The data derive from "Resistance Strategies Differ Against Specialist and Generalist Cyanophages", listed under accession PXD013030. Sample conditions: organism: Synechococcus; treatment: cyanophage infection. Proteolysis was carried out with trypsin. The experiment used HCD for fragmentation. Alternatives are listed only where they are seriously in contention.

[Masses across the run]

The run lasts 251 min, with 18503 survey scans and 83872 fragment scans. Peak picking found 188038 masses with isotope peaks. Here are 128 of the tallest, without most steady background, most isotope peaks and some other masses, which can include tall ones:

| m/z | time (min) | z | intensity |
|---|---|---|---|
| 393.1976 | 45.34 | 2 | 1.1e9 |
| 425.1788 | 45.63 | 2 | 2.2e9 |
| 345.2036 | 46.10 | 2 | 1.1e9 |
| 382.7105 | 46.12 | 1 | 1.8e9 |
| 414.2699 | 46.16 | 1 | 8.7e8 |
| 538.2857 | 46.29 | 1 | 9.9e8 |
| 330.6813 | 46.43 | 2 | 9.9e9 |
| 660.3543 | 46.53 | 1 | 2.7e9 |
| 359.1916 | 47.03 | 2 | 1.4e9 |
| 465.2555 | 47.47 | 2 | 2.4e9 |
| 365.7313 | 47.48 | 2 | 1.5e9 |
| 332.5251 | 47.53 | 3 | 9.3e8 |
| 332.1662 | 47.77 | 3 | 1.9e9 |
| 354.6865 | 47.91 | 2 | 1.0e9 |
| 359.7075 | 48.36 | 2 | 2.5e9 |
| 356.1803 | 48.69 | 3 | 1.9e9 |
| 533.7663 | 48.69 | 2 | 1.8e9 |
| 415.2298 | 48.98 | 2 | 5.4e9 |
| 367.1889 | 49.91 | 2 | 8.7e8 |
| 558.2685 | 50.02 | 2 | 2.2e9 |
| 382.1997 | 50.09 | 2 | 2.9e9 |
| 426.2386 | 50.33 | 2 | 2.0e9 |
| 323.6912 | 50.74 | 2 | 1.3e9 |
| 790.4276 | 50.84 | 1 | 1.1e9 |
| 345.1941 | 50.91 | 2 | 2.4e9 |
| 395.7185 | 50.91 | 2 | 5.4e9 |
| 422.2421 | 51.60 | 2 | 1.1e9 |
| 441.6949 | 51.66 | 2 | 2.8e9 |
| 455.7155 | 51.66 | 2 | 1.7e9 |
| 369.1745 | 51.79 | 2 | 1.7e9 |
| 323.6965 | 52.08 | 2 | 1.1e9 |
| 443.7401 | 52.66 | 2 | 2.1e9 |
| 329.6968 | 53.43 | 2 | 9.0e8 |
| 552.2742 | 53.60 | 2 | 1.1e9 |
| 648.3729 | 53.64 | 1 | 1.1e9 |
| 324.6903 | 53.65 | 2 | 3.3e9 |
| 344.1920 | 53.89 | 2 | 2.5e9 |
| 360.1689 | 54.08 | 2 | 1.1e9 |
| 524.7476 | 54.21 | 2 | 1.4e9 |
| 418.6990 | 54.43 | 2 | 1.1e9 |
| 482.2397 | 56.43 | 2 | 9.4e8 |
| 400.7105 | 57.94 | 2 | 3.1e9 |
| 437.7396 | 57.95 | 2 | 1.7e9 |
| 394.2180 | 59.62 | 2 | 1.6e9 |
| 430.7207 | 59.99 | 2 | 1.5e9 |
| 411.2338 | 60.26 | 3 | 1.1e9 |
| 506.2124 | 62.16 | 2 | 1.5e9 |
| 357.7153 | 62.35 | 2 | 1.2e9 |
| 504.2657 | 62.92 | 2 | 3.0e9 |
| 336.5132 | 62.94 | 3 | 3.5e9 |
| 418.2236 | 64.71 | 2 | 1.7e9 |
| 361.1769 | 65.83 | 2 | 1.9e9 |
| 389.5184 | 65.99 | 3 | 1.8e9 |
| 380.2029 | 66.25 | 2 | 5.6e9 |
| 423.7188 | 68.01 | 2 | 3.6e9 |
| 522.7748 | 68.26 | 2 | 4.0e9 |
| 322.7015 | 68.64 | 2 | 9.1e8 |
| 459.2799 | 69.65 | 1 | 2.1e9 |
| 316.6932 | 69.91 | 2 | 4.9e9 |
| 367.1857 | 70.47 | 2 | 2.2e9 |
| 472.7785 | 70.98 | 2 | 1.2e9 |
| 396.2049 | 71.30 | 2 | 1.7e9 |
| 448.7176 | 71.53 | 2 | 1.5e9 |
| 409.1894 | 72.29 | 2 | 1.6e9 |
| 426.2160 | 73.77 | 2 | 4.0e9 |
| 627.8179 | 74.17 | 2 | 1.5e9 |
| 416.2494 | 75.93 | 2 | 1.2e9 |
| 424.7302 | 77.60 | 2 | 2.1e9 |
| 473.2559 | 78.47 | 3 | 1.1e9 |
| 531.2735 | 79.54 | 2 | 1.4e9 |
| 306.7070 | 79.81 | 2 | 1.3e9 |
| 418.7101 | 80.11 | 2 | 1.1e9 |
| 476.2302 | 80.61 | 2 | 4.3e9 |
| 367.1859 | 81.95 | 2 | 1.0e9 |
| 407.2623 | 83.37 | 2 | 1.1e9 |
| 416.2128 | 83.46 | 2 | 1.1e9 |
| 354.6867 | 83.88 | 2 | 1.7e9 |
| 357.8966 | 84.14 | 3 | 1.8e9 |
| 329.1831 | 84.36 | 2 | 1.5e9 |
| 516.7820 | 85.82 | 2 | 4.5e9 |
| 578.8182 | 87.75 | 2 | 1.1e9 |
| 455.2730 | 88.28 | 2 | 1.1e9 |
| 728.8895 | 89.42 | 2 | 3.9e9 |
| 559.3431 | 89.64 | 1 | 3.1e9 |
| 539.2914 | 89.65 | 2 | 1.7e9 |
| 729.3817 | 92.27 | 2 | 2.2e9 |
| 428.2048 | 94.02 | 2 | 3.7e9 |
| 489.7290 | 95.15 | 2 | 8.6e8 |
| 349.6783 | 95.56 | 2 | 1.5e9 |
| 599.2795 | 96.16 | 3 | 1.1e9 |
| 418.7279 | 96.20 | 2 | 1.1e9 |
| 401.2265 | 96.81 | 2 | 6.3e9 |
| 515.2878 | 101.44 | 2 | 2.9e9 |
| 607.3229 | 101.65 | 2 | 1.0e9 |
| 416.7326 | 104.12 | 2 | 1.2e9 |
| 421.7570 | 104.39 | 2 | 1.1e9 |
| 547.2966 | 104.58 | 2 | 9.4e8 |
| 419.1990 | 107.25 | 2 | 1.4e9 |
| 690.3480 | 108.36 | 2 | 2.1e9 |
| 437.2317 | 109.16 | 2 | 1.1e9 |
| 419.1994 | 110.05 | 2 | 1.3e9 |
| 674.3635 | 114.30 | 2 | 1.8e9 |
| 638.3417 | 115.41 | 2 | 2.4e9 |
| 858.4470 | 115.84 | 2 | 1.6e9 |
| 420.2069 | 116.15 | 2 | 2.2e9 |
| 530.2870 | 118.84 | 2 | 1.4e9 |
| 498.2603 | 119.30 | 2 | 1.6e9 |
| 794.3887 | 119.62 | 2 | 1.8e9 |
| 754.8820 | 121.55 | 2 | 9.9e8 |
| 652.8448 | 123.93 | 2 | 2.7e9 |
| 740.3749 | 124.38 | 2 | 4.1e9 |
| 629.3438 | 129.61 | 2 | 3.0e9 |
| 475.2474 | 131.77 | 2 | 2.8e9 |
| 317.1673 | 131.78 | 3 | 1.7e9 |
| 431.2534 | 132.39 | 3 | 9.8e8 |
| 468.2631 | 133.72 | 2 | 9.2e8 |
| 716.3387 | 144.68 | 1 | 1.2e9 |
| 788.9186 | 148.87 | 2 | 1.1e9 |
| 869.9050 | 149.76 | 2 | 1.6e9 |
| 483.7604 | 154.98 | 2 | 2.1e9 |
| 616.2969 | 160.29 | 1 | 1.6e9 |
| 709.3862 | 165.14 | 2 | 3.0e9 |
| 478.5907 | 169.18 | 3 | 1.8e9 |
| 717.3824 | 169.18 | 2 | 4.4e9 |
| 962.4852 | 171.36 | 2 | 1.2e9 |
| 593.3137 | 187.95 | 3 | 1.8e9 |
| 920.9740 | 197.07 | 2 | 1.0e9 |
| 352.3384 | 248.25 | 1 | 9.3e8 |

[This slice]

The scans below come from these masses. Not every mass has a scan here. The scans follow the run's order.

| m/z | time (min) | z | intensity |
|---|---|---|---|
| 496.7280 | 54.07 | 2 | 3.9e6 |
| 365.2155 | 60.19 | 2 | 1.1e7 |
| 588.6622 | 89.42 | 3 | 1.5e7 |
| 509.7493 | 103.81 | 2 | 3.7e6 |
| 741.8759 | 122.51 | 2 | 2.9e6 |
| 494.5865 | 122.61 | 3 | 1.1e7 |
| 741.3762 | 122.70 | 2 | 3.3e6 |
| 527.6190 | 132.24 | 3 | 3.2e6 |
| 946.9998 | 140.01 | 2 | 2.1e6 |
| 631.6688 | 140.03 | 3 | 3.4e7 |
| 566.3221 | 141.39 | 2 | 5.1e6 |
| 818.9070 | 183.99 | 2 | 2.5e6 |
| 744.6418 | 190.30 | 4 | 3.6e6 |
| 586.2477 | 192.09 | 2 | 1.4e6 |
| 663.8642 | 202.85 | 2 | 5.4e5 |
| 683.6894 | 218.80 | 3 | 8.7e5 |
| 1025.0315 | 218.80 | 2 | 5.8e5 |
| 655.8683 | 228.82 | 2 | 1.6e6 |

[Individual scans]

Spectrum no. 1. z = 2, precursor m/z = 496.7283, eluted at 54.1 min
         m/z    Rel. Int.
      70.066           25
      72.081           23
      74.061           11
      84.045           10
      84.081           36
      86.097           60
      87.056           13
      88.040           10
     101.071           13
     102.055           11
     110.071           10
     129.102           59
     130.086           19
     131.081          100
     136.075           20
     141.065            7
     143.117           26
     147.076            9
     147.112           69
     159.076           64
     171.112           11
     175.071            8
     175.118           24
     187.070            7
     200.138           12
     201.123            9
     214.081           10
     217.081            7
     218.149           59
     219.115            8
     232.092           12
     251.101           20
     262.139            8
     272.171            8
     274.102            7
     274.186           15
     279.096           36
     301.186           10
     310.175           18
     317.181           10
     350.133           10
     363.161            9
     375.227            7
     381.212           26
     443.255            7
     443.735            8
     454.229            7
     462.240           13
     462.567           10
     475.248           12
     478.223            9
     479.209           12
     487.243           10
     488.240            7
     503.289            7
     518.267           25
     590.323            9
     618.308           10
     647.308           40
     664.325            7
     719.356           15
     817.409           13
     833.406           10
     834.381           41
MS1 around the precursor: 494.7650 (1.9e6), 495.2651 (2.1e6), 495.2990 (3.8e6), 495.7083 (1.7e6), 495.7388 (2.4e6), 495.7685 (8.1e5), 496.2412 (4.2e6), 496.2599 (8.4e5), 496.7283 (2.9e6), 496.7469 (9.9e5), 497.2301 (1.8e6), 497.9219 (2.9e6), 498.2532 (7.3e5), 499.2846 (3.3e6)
Fragment ions:
147.112,y1 +K
262.139,y2 +D
375.227,y3 +I
618.308,y5 +DQ
719.356,y6 +T
834.381,y7 +D
159.076,b2 +SA
274.102,b3 +D
129.102,y1-18
130.086,y1-17
141.065,b2-18
131.081,a2
74.061,imm T
84.045,imm Q-17
84.081,imm K-17
86.097,imm L/I
88.040,imm D
101.071,imm Q
Proposed sequence: SADTDQIDK
P(correct): 99%

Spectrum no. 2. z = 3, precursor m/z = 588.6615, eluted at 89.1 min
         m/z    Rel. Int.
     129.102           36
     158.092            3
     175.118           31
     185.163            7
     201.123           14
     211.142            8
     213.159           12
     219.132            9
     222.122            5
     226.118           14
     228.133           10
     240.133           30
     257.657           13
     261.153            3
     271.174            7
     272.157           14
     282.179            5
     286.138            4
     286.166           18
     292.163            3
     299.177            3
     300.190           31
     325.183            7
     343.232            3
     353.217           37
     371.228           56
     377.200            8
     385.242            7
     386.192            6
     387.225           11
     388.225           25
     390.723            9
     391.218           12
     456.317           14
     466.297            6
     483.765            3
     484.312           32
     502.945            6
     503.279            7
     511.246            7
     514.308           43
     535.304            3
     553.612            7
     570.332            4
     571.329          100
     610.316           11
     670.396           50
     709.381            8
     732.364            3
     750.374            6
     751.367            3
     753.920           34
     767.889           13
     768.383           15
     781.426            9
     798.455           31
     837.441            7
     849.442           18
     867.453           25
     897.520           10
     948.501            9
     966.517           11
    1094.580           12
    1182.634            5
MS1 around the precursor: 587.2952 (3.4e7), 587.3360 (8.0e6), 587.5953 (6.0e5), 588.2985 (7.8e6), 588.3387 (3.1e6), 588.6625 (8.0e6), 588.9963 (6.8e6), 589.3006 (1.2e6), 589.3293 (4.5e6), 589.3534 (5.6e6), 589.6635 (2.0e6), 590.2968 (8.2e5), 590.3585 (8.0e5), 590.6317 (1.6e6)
Fragment ions:
175.118,y1 +R
514.308,y4 +PGK(+57.02)
257.657,y4^2
571.329,y5 +G
286.166,y5^2
670.396,y6 +V
798.455,y7 +Q
897.520,y8 +V
753.920,y14^2
502.945,y14^3
768.383,b7
867.453,b8 +V
966.517,b9 +V
483.765,b9^2
1094.580,b10 +Q
158.092,y1-17
781.426,y7-17
391.218,y7-17^2
240.133,b2-18
750.374,b7-18
849.442,b8-18
226.118,int PQ
228.133,int QV
286.138,int VGE
325.183,int PQV
511.246,int PQVGE
610.316,int PQVGEV
503.279,y14^3 M+1
Proposed sequence: EKPQVGEVVQVGPGK(+57.02)R
P(correct): 70%

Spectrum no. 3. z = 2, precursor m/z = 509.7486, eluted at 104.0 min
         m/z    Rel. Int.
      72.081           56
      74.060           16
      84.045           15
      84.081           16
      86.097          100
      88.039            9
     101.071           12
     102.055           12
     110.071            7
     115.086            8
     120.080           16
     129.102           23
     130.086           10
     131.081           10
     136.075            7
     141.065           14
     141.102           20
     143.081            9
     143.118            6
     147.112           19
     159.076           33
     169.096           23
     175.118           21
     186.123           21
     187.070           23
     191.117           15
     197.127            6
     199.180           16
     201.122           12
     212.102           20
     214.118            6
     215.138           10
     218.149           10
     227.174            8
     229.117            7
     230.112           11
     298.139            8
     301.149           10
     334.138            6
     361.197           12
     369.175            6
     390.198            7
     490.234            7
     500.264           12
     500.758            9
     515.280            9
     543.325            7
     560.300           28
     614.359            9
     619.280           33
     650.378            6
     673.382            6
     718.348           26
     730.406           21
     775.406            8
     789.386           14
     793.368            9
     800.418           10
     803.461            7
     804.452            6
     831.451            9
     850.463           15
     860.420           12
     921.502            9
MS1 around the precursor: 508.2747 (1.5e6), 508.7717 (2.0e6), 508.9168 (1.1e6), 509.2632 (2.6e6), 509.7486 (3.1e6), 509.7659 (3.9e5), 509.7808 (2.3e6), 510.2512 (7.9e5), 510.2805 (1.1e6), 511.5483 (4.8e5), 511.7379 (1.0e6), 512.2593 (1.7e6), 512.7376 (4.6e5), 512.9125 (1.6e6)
Fragment ions:
175.118,y1 +R
361.197,y2 +W
490.234,y3 +E
619.280,y4 +E
718.348,y5 +V
789.386,y6 +A
860.420,y7 +A
159.076,b2 +GT
230.112,b3 +A
301.149,b4 +A
141.065,b2-18
212.102,b3-18
131.081,a2
72.081,imm V
74.060,imm T
84.045,imm E-18
102.055,imm E
Proposed sequence: GTAAVEEWR
P(correct): 99%

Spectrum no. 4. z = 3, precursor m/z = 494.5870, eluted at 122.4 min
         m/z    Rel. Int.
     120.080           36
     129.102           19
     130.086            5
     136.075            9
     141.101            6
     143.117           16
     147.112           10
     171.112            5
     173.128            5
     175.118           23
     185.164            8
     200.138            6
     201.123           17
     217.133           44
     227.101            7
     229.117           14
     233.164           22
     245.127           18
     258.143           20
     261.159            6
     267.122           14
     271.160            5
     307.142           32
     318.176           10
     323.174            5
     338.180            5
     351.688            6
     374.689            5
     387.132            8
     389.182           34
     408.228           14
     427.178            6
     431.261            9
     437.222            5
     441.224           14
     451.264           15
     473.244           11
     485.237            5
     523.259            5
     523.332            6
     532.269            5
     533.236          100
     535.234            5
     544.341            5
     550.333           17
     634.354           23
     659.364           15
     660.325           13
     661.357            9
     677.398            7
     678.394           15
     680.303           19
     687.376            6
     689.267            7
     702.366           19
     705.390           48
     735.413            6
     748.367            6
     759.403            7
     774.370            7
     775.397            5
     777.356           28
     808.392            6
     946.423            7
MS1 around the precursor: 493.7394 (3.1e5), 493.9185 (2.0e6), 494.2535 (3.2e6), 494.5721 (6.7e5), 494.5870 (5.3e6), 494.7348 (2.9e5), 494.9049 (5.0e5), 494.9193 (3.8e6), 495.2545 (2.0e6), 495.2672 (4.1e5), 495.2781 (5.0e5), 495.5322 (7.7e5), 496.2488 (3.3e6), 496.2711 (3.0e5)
Fragment ions:
147.112,y1 +K
307.142,y2 +C(+57.02)
533.236,y4 +PE
267.122,y4^2
680.303,y5 +F
777.356,y6 +P
389.182,y6^2
634.354,b6
705.390,b7 +A
129.102,y1-18
130.086,y1-17
687.376,b7-18
677.398,a7
387.132,int PEC(+57.02)
120.080,imm F
Proposed sequence: KFISTGAPFPEC(+57.02)K
P(correct): 99%
Likely co-fragmented peptide: DKDSDQLQVIYR/3 at m/z 493.92, with y1 175.118, y2 338.180, y3 451.264, y4 550.333, y5 678.394, b6 689.267

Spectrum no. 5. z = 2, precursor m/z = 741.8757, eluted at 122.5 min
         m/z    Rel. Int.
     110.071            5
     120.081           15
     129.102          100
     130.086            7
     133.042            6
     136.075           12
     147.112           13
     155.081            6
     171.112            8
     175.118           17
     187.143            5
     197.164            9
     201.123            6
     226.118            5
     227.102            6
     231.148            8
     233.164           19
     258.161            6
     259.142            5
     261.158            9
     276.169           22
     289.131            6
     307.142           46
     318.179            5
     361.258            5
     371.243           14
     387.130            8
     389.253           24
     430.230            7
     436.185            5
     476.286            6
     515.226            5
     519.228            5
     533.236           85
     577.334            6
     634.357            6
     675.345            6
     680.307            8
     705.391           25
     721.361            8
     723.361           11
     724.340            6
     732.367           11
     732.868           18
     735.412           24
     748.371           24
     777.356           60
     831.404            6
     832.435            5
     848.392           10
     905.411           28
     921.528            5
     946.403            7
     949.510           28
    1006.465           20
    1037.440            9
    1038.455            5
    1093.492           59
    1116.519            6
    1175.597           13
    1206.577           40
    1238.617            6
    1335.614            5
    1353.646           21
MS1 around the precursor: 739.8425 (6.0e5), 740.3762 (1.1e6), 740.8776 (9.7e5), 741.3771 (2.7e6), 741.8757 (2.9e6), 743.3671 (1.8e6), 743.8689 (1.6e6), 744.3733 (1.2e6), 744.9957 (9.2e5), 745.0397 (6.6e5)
Fragment ions:
147.112,y1 +K
307.142,y2 +C(+57.02)
436.185,y3 +E
533.236,y4 +P
680.307,y5 +F
777.356,y6 +P
848.392,y7 +A
905.411,y8 +G
1006.465,y9 +T
1093.492,y10 +S
1206.577,y11 +I
1353.646,y12 +F
276.169,b2 +KF
389.253,b3 +I
476.286,b4 +S
577.334,b5 +T
634.357,b6 +G
705.391,b7 +A
949.510,b9 +PF
1175.597,b11 +PE
129.102,y1-18
130.086,y1-17
289.131,y2-18
515.226,y4-18
258.161,b2-18
259.142,b2-17
371.243,b3-18
361.258,a3
732.367,p-18^2
732.868,p-17^2
201.123,int IS
226.118,int GAP
227.102,int PE
233.164,int FI-28
261.158,int FI
387.130,int PEC(+57.02)
120.081,imm F
133.042,imm C(cam)
Proposed sequence: KFISTGAPFPEC(+57.02)K isolated at M+1
P(correct): 99%

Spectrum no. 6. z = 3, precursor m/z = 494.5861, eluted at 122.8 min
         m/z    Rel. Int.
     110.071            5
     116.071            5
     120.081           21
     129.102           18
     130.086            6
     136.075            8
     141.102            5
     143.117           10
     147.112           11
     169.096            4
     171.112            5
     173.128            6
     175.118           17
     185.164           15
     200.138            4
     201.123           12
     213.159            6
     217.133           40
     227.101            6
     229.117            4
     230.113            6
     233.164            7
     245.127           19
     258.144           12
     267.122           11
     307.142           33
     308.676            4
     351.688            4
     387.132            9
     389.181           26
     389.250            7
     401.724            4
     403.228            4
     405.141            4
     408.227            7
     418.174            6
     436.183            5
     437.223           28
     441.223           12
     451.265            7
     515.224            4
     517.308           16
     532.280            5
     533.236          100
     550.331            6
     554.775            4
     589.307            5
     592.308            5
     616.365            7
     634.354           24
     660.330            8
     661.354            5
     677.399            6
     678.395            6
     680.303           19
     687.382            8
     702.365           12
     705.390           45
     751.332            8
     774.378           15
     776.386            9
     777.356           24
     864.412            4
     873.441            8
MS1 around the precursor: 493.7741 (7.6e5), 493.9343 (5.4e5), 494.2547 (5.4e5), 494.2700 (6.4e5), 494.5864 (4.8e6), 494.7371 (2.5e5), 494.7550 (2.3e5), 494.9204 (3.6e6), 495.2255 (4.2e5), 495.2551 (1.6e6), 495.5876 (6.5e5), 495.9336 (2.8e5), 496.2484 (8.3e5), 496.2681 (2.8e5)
The same precursor as scan 4 and at about the same time. The peaks in common include that scan's b7, y1, y2, y4, y4^2, y5, y6 and y6^2.
Fragment ions:
147.112,y1 +K
307.142,y2 +C(+57.02)
436.183,y3 +E
533.236,y4 +P
267.122,y4^2
680.303,y5 +F
777.356,y6 +P
389.181,y6^2
389.250,b3 +KFI
634.354,b6 +STG
705.390,b7 +A
401.724,b8^2 +P
129.102,y1-18
130.086,y1-17
418.174,y3-18
515.224,y4-18
308.676,b6-18^2
687.382,b7-18
677.399,a7
141.102,int AP-28
169.096,int AP
173.128,int IS-28
201.123,int IS
217.133,int PF-28
227.101,int PE
230.113,int TGA
245.127,int PF
387.132,int PEC(+57.02)
120.081,imm F
Proposed sequence: KFISTGAPFPEC(+57.02)K
P(correct): 99%

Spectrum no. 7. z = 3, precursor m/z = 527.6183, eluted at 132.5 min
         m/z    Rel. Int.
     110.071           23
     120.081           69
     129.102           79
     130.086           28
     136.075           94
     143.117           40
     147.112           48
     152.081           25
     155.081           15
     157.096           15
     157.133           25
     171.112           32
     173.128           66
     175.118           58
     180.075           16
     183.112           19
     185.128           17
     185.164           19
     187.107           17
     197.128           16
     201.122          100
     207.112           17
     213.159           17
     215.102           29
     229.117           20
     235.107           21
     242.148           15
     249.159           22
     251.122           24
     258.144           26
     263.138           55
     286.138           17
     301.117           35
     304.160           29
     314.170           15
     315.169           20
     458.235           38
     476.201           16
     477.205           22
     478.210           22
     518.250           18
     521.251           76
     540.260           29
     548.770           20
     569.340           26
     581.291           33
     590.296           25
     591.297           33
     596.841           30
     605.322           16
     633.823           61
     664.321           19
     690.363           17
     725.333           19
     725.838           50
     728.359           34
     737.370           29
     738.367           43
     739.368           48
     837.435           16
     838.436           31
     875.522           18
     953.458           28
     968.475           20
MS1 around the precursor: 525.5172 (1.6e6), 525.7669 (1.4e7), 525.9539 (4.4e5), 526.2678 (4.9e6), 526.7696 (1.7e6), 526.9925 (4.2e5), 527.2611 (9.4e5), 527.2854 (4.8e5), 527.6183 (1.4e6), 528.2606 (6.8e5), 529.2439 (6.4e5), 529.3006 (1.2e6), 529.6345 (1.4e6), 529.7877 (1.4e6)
Fragment ions:
147.112,y1 +K
968.475,y9
548.770,y10^2 +Q
633.823,y12^2 +GL
690.363,y13^2 +I
201.122,b2 +LS
129.102,y1-18
130.086,y1-17
258.144,y2-18
540.260,y10-17^2
183.112,b2-18
173.128,a2
314.170,int LAE
110.071,imm H
Proposed sequence: LSIGLQDNAHALAEK isolated at M+1
P(correct): 90%

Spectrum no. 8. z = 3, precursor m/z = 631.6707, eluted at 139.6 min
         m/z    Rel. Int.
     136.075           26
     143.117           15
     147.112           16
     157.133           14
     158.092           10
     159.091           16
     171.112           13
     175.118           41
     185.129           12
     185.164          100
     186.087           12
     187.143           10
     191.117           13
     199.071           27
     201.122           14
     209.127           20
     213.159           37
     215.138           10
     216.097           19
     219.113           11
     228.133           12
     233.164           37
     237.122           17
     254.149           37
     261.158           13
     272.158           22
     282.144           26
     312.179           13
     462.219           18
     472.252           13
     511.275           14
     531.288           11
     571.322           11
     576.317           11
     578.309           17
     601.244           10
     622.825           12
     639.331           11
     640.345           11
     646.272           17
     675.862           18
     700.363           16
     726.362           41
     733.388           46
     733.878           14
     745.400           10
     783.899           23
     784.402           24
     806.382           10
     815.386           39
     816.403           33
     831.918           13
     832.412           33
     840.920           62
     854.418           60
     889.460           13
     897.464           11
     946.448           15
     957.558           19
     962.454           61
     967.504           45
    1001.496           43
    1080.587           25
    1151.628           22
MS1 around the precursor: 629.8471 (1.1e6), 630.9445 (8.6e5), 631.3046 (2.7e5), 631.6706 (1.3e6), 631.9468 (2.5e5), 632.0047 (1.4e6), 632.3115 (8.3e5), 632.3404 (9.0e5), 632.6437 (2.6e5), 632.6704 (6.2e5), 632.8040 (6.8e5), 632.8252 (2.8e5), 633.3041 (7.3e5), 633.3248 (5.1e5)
Fragment ions:
175.118,y1 +R
312.179,y2 +H
511.275,y4 +AQ
639.331,y5 +Q
726.362,y6 +S
854.418,y7 +Q
967.504,y8 +I
1080.587,y9 +L
1151.628,y10 +A
576.317,y10^2
640.345,y11^2 +Q
675.862,y12^2 +A
783.899,y14^2 +TD
840.920,y15^2 +N
897.464,y16^2 +L
213.159,b2 +VL
158.092,y1-17
831.918,y15-18^2
832.412,y15-17^2
185.164,a2
157.133,int AL-28
185.129,int AL
216.097,int NT
228.133,int LN
784.402,y14^2 M+1
Proposed sequence: VLNTDAQALIQSQAQHR
P(correct): 99%

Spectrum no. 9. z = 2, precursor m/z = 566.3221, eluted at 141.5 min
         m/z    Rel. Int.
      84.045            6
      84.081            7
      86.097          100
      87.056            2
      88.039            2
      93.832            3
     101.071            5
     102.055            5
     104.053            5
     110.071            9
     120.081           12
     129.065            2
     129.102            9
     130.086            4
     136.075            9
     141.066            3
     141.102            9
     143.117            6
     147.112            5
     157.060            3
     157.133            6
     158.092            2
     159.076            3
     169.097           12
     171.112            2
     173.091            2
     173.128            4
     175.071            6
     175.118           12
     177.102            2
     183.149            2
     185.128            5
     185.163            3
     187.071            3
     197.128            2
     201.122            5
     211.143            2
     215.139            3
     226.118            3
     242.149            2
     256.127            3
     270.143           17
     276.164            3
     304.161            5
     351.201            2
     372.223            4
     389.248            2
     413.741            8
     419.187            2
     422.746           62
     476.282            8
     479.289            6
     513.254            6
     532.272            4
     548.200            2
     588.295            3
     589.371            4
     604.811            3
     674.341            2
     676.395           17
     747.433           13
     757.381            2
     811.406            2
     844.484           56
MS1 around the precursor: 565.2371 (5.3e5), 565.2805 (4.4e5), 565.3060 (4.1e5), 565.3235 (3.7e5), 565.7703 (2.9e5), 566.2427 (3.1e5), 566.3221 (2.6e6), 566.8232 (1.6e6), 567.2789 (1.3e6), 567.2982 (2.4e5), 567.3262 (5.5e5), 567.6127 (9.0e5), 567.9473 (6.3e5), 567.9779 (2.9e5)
Fragment ions:
175.118,y1 +R
276.164,y2 +T
389.248,y3 +L
476.282,y4 +S
676.395,y6 +SL
747.433,y7 +A
844.484,y8 +P
422.746,y8^2
479.289,y9^2 +L
175.071,b2 +SS
158.092,y1-17
372.223,y3-17
413.741,y8-18^2
157.060,b2-18
270.143,b3-18
141.066,int AS-18
141.102,int PA-28
159.076,int AS
169.097,int PA
173.128,int SL-28
183.149,int LP-28
197.128,int LT-18
201.122,int SL
211.143,int LP
215.139,int LT
256.127,int PAS
86.097,imm L/I
Proposed sequence: SSLPASLSLTR
P(correct): 99%

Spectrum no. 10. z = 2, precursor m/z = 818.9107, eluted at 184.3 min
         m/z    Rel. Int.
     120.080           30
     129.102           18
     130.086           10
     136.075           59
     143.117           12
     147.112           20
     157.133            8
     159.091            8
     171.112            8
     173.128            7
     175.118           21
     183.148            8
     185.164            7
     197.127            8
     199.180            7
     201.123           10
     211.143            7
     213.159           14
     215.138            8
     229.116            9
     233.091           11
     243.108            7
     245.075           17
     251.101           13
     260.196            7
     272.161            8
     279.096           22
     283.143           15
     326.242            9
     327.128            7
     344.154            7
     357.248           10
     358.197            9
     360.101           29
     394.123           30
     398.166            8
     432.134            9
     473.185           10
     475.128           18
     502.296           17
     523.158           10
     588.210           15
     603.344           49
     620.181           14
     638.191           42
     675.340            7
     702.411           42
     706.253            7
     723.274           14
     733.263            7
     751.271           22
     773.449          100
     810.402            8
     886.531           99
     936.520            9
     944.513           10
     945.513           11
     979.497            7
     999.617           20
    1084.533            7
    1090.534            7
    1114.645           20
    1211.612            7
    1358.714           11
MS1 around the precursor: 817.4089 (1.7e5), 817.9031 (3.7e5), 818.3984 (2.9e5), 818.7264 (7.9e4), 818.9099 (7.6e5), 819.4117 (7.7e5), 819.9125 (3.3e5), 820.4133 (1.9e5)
Fragment ions:
147.112,y1 +K
260.196,y2 +L
502.296,y4 +NQ
603.344,y5 +T
702.411,y6 +V
773.449,y7 +A
886.531,y8 +I
999.617,y9 +I
1114.645,y10 +D
1358.714,y12 +DE
279.096,b2 +YD
394.123,b3 +D
638.191,b5 +ED
751.271,b6 +I
129.102,y1-18
130.086,y1-17
620.181,b5-18
733.263,b6-18
251.101,a2
143.117,int AV-28
171.112,int AV
173.128,int VT-28
201.123,int VT
229.116,int DI
243.108,int NQ
245.075,int DE
272.161,int AVT
344.154,int TNQ
360.101,int DDE
473.185,int DEDI
475.128,int DDED
136.075,imm Y
Proposed sequence: YDDEDIIAVTNQLK
P(correct): 90%

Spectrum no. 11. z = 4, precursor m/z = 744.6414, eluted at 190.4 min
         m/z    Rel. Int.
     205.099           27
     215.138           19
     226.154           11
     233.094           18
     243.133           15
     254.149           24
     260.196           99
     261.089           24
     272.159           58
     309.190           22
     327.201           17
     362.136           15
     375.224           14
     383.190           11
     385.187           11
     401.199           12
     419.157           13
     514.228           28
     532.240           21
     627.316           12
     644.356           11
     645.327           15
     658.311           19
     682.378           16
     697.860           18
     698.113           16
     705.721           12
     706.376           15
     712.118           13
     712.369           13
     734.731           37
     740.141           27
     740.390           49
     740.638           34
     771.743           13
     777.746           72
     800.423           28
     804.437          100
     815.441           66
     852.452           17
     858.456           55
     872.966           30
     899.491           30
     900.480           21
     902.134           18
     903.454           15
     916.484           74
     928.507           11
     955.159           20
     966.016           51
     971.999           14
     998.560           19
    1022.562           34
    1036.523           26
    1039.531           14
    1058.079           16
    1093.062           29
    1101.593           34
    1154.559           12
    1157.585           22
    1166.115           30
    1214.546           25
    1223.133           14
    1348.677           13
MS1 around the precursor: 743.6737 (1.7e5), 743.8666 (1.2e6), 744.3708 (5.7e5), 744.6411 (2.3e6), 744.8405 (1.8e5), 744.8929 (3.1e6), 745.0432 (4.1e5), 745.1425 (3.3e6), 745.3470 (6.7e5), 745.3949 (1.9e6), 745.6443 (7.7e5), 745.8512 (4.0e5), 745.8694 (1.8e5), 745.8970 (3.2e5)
Fragment ions:
260.196,y2 +LK
375.224,y3 +D
800.423,y7
899.491,y8 +V
998.560,y9 +V
804.437,y16^2
872.966,y17^2 +H
916.484,y18^2 +S
966.016,y19^2 +V
1022.562,y20^2 +L
1058.079,y21^2 +A
705.721,y21^3
1101.593,y22^2 +S
734.731,y22^3
1166.115,y23^2 +E
777.746,y23^3
815.441,y24^3 +I
858.456,y25^3 +E
902.134,y26^3 +M
272.159,b3 +LGT
532.240,b5 +ME
645.327,b6 +I
254.149,b3-18
385.187,b4-18
514.228,b5-18
627.316,b6-18
740.141,p-18^4
740.390,p-17^4
205.099,int TM-28
215.138,int EI-28
233.094,int TM
243.133,int EI
261.089,int ME
327.201,int AVVG
362.136,int TME
401.199,int IESA
419.157,int GTME
740.638,p-17^4 M+1
Proposed sequence: LGTMEIESALVSHPAVAEAAVVGRPDDLK
P(correct): 98%

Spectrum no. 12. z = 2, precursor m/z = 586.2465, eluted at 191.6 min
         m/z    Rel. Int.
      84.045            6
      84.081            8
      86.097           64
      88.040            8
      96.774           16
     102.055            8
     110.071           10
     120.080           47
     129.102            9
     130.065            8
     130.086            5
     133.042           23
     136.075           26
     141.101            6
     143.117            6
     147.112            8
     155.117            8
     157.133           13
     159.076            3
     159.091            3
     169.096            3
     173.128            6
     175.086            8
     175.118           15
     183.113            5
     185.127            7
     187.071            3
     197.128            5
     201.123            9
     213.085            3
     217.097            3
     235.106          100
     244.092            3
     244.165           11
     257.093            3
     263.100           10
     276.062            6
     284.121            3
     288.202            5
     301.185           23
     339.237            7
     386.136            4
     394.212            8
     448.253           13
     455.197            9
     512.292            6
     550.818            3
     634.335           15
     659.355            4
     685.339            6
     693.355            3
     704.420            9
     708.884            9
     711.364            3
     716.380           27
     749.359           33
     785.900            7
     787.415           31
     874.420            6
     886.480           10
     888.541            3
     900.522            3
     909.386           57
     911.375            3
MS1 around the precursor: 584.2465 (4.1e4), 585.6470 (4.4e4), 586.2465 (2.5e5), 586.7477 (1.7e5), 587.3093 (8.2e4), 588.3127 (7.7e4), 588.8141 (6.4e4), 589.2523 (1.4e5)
Fragment ions:
147.112,y1 +K
244.165,y2 +P
301.185,y3 +G
448.253,y4 +F
634.335,y5 +W
749.359,y6 +D
909.386,y7 +C(+57.02)
455.197,y7^2
263.100,b2 +DF
129.102,y1-18
130.086,y1-17
88.040,a1
235.106,a2
276.062,int C(+57.02)D
84.081,imm K-17
120.080,imm F
133.042,imm C(cam)
159.091,imm W
Proposed sequence: DFC(+57.02)DWFGPK
P(correct): 99%

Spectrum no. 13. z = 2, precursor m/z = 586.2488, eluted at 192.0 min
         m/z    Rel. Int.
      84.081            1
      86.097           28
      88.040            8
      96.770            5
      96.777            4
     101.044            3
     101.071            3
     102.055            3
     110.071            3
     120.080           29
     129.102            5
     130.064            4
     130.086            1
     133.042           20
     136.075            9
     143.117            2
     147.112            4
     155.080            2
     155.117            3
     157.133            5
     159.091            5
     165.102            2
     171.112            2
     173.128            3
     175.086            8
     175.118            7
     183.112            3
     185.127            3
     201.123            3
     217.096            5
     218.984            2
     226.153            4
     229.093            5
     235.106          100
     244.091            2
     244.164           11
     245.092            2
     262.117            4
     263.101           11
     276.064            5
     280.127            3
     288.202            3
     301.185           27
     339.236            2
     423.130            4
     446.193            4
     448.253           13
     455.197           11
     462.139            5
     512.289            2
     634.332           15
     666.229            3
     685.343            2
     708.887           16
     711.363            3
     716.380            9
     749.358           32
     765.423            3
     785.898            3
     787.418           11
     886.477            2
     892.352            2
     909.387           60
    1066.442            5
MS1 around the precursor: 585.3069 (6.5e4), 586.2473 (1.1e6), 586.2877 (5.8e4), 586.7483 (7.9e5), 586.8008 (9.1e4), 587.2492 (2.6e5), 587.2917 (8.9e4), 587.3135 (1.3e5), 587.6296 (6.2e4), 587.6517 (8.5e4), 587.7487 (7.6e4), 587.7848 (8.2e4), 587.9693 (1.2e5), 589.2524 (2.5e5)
Same precursor as scan 12 and at about the same time. Recurring here: scan 12's y1, y2, y3, y4, y5, y6, y7 and y7^2.
Fragment ions:
147.112,y1 +K
244.164,y2 +P
301.185,y3 +G
448.253,y4 +F
634.332,y5 +W
749.358,y6 +D
909.387,y7 +C(+57.02)
455.197,y7^2
263.101,b2 +DF
423.130,b3 +C(+57.02)
129.102,y1-18
130.086,y1-17
226.153,y2-18
892.352,y7-17
446.193,y7-18^2
245.092,b2-18
88.040,a1
235.106,a2
155.080,int GP
276.064,int C(+57.02)D
462.139,int C(+57.02)DW
84.081,imm K-17
120.080,imm F
133.042,imm C(cam)
159.091,imm W
Proposed sequence: DFC(+57.02)DWFGPK
P(correct): 99%

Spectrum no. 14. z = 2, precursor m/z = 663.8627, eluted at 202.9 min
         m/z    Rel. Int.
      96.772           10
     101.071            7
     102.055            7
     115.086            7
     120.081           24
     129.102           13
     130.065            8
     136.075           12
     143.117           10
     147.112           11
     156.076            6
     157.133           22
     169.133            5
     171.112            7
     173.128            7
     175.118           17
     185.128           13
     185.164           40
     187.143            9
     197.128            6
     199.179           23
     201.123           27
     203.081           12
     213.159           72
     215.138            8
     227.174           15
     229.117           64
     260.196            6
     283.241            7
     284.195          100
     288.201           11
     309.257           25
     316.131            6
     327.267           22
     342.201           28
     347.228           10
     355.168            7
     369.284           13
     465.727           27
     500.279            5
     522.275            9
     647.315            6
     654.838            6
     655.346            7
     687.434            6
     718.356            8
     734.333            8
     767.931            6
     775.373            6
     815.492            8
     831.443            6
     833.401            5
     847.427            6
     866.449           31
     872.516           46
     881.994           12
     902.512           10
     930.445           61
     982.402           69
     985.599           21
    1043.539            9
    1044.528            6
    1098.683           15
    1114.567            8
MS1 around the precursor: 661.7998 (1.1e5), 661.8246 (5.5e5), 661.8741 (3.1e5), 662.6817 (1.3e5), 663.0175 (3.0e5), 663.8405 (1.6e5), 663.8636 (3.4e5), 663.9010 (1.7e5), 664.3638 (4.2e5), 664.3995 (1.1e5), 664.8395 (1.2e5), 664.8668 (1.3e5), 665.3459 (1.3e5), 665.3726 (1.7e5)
Fragment ions:
156.076,y1 +H
355.168,y4 +AAG
833.401,y8
930.445,y9 +P
465.727,y9^2
1043.539,y10 +I
1114.567,y11 +A
213.159,b2 +VL
284.195,b3 +A
866.449,y9-64
185.164,a2
655.346,p-17^2
316.131,int PAM(+15.99)
647.315,int PAM(+15.99)LFA
120.081,imm F
Proposed sequence: VLAIPAM(+15.99)LFAAGH
P(correct): 99%

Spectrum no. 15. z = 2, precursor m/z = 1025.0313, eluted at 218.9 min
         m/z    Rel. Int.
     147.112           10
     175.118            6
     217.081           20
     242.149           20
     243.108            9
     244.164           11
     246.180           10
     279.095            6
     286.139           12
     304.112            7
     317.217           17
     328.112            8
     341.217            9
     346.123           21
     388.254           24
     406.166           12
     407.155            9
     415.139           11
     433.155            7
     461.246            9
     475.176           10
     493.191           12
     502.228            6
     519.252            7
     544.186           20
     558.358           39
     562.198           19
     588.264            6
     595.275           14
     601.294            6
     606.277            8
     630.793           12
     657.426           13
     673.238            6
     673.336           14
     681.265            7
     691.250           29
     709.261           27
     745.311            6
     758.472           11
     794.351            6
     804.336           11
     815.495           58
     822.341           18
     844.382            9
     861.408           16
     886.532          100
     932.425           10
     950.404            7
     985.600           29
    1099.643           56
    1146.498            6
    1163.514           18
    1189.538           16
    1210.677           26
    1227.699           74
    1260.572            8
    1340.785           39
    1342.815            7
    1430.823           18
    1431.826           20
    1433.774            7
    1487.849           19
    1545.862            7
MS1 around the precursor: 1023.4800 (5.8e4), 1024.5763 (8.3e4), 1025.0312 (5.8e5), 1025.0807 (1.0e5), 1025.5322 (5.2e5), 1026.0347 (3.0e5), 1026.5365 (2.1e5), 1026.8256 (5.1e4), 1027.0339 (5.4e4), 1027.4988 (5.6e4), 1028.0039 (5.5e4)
Fragment ions:
147.112,y1 +K
246.180,y2 +V
317.217,y3 +A
388.254,y4 +A
558.358,y6 +GL
657.426,y7 +V
758.472,y8 +T
815.495,y9 +G
886.532,y10 +A
985.600,y11 +V
1099.643,y12 +N
1227.699,y13 +Q
1340.785,y14 +I
1487.849,y15 +F
217.081,b2 +SE
304.112,b3 +S
433.155,b4 +E
562.198,b5 +E
709.261,b6 +F
822.341,b7 +I
950.404,b8 +Q
1163.514,b10 +NV
1210.677,y13-17
415.139,b4-18
544.186,b5-18
691.250,b6-18
804.336,b7-18
1146.498,b10-17
681.265,a6
794.351,a7
242.149,int IQ
243.108,int QN
328.112,int ESE-18
341.217,int VGLA
346.123,int ESE
493.191,int SEEF
Proposed sequence: SESEEFIQNVAGTVGLAAVK
P(correct): 99%

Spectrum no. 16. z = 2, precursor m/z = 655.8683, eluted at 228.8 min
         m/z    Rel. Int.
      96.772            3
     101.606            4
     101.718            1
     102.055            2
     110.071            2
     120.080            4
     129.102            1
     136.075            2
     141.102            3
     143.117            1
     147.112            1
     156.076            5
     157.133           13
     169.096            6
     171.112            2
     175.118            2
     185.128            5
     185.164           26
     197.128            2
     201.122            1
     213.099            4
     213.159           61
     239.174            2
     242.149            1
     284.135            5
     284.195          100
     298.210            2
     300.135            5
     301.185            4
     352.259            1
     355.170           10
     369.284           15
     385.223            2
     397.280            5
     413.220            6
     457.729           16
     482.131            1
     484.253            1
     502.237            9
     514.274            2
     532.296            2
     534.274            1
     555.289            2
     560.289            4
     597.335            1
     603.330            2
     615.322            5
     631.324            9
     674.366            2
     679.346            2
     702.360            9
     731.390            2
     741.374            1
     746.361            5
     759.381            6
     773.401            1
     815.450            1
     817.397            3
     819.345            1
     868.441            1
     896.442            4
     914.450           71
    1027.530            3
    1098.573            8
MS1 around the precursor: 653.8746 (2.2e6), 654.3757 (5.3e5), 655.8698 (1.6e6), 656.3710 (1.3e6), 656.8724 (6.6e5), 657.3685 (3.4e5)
Relative to scan 14, the neutral mass is about 15.99 Da lighter. The peaks in common include scan 14's b2, b3, y1 and y4. Shifted by that mass, divided by the ion's charge: that scan's y8 to 817.397, y9 to 914.450, y9^2 to 457.729, y10 to 1027.530, y11 to 1098.573.
Fragment ions:
156.076,y1 +H
213.099,y2 +G
284.135,y3 +A
355.170,y4 +A
502.237,y5 +F
615.322,y6 +L
746.361,y7 +M
817.397,y8 +A
914.450,y9 +P
457.729,y9^2
1027.530,y10 +I
514.274,y10^2
1098.573,y11 +A
213.159,b2 +VL
284.195,b3 +A
397.280,b4 +I
185.164,a2
369.284,a4
141.102,int PA-28
157.133,int LA-28
169.096,int PA
185.128,int LA
298.210,int LAI
300.135,int PAM
413.220,int IPAM
560.289,int PAMLF
631.324,int PAMLFA
110.071,imm H
120.080,imm F
Proposed sequence: VLAIPAMLFAAGH
P(correct): 99%

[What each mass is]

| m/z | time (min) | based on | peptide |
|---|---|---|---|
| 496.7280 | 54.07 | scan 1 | SADTDQIDK |
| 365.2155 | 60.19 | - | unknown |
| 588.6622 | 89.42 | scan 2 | EKPQVGEVVQVGPGK(+57.02)R (uncertain) |
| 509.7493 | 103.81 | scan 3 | GTAAVEEWR |
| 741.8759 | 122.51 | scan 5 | KFISTGAPFPEC(+57.02)K isolated at M+1 |
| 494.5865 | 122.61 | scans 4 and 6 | KFISTGAPFPEC(+57.02)K |
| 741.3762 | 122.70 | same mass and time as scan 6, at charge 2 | KFISTGAPFPEC(+57.02)K |
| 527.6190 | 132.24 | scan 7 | LSIGLQDNAHALAEK isolated at M+1 |
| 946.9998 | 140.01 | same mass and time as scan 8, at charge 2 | VLNTDAQALIQSQAQHR |
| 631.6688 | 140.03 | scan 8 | VLNTDAQALIQSQAQHR |
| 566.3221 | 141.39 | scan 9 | SSLPASLSLTR |
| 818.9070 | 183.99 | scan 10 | YDDEDIIAVTNQLK |
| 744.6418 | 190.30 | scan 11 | LGTMEIESALVSHPAVAEAAVVGRPDDLK |
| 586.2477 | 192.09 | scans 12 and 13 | DFC(+57.02)DWFGPK |
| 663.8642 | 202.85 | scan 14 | VLAIPAM(+15.99)LFAAGH |
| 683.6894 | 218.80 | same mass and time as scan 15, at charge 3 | SESEEFIQNVAGTVGLAAVK |
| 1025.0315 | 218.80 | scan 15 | SESEEFIQNVAGTVGLAAVK |
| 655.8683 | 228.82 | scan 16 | VLAIPAMLFAAGH |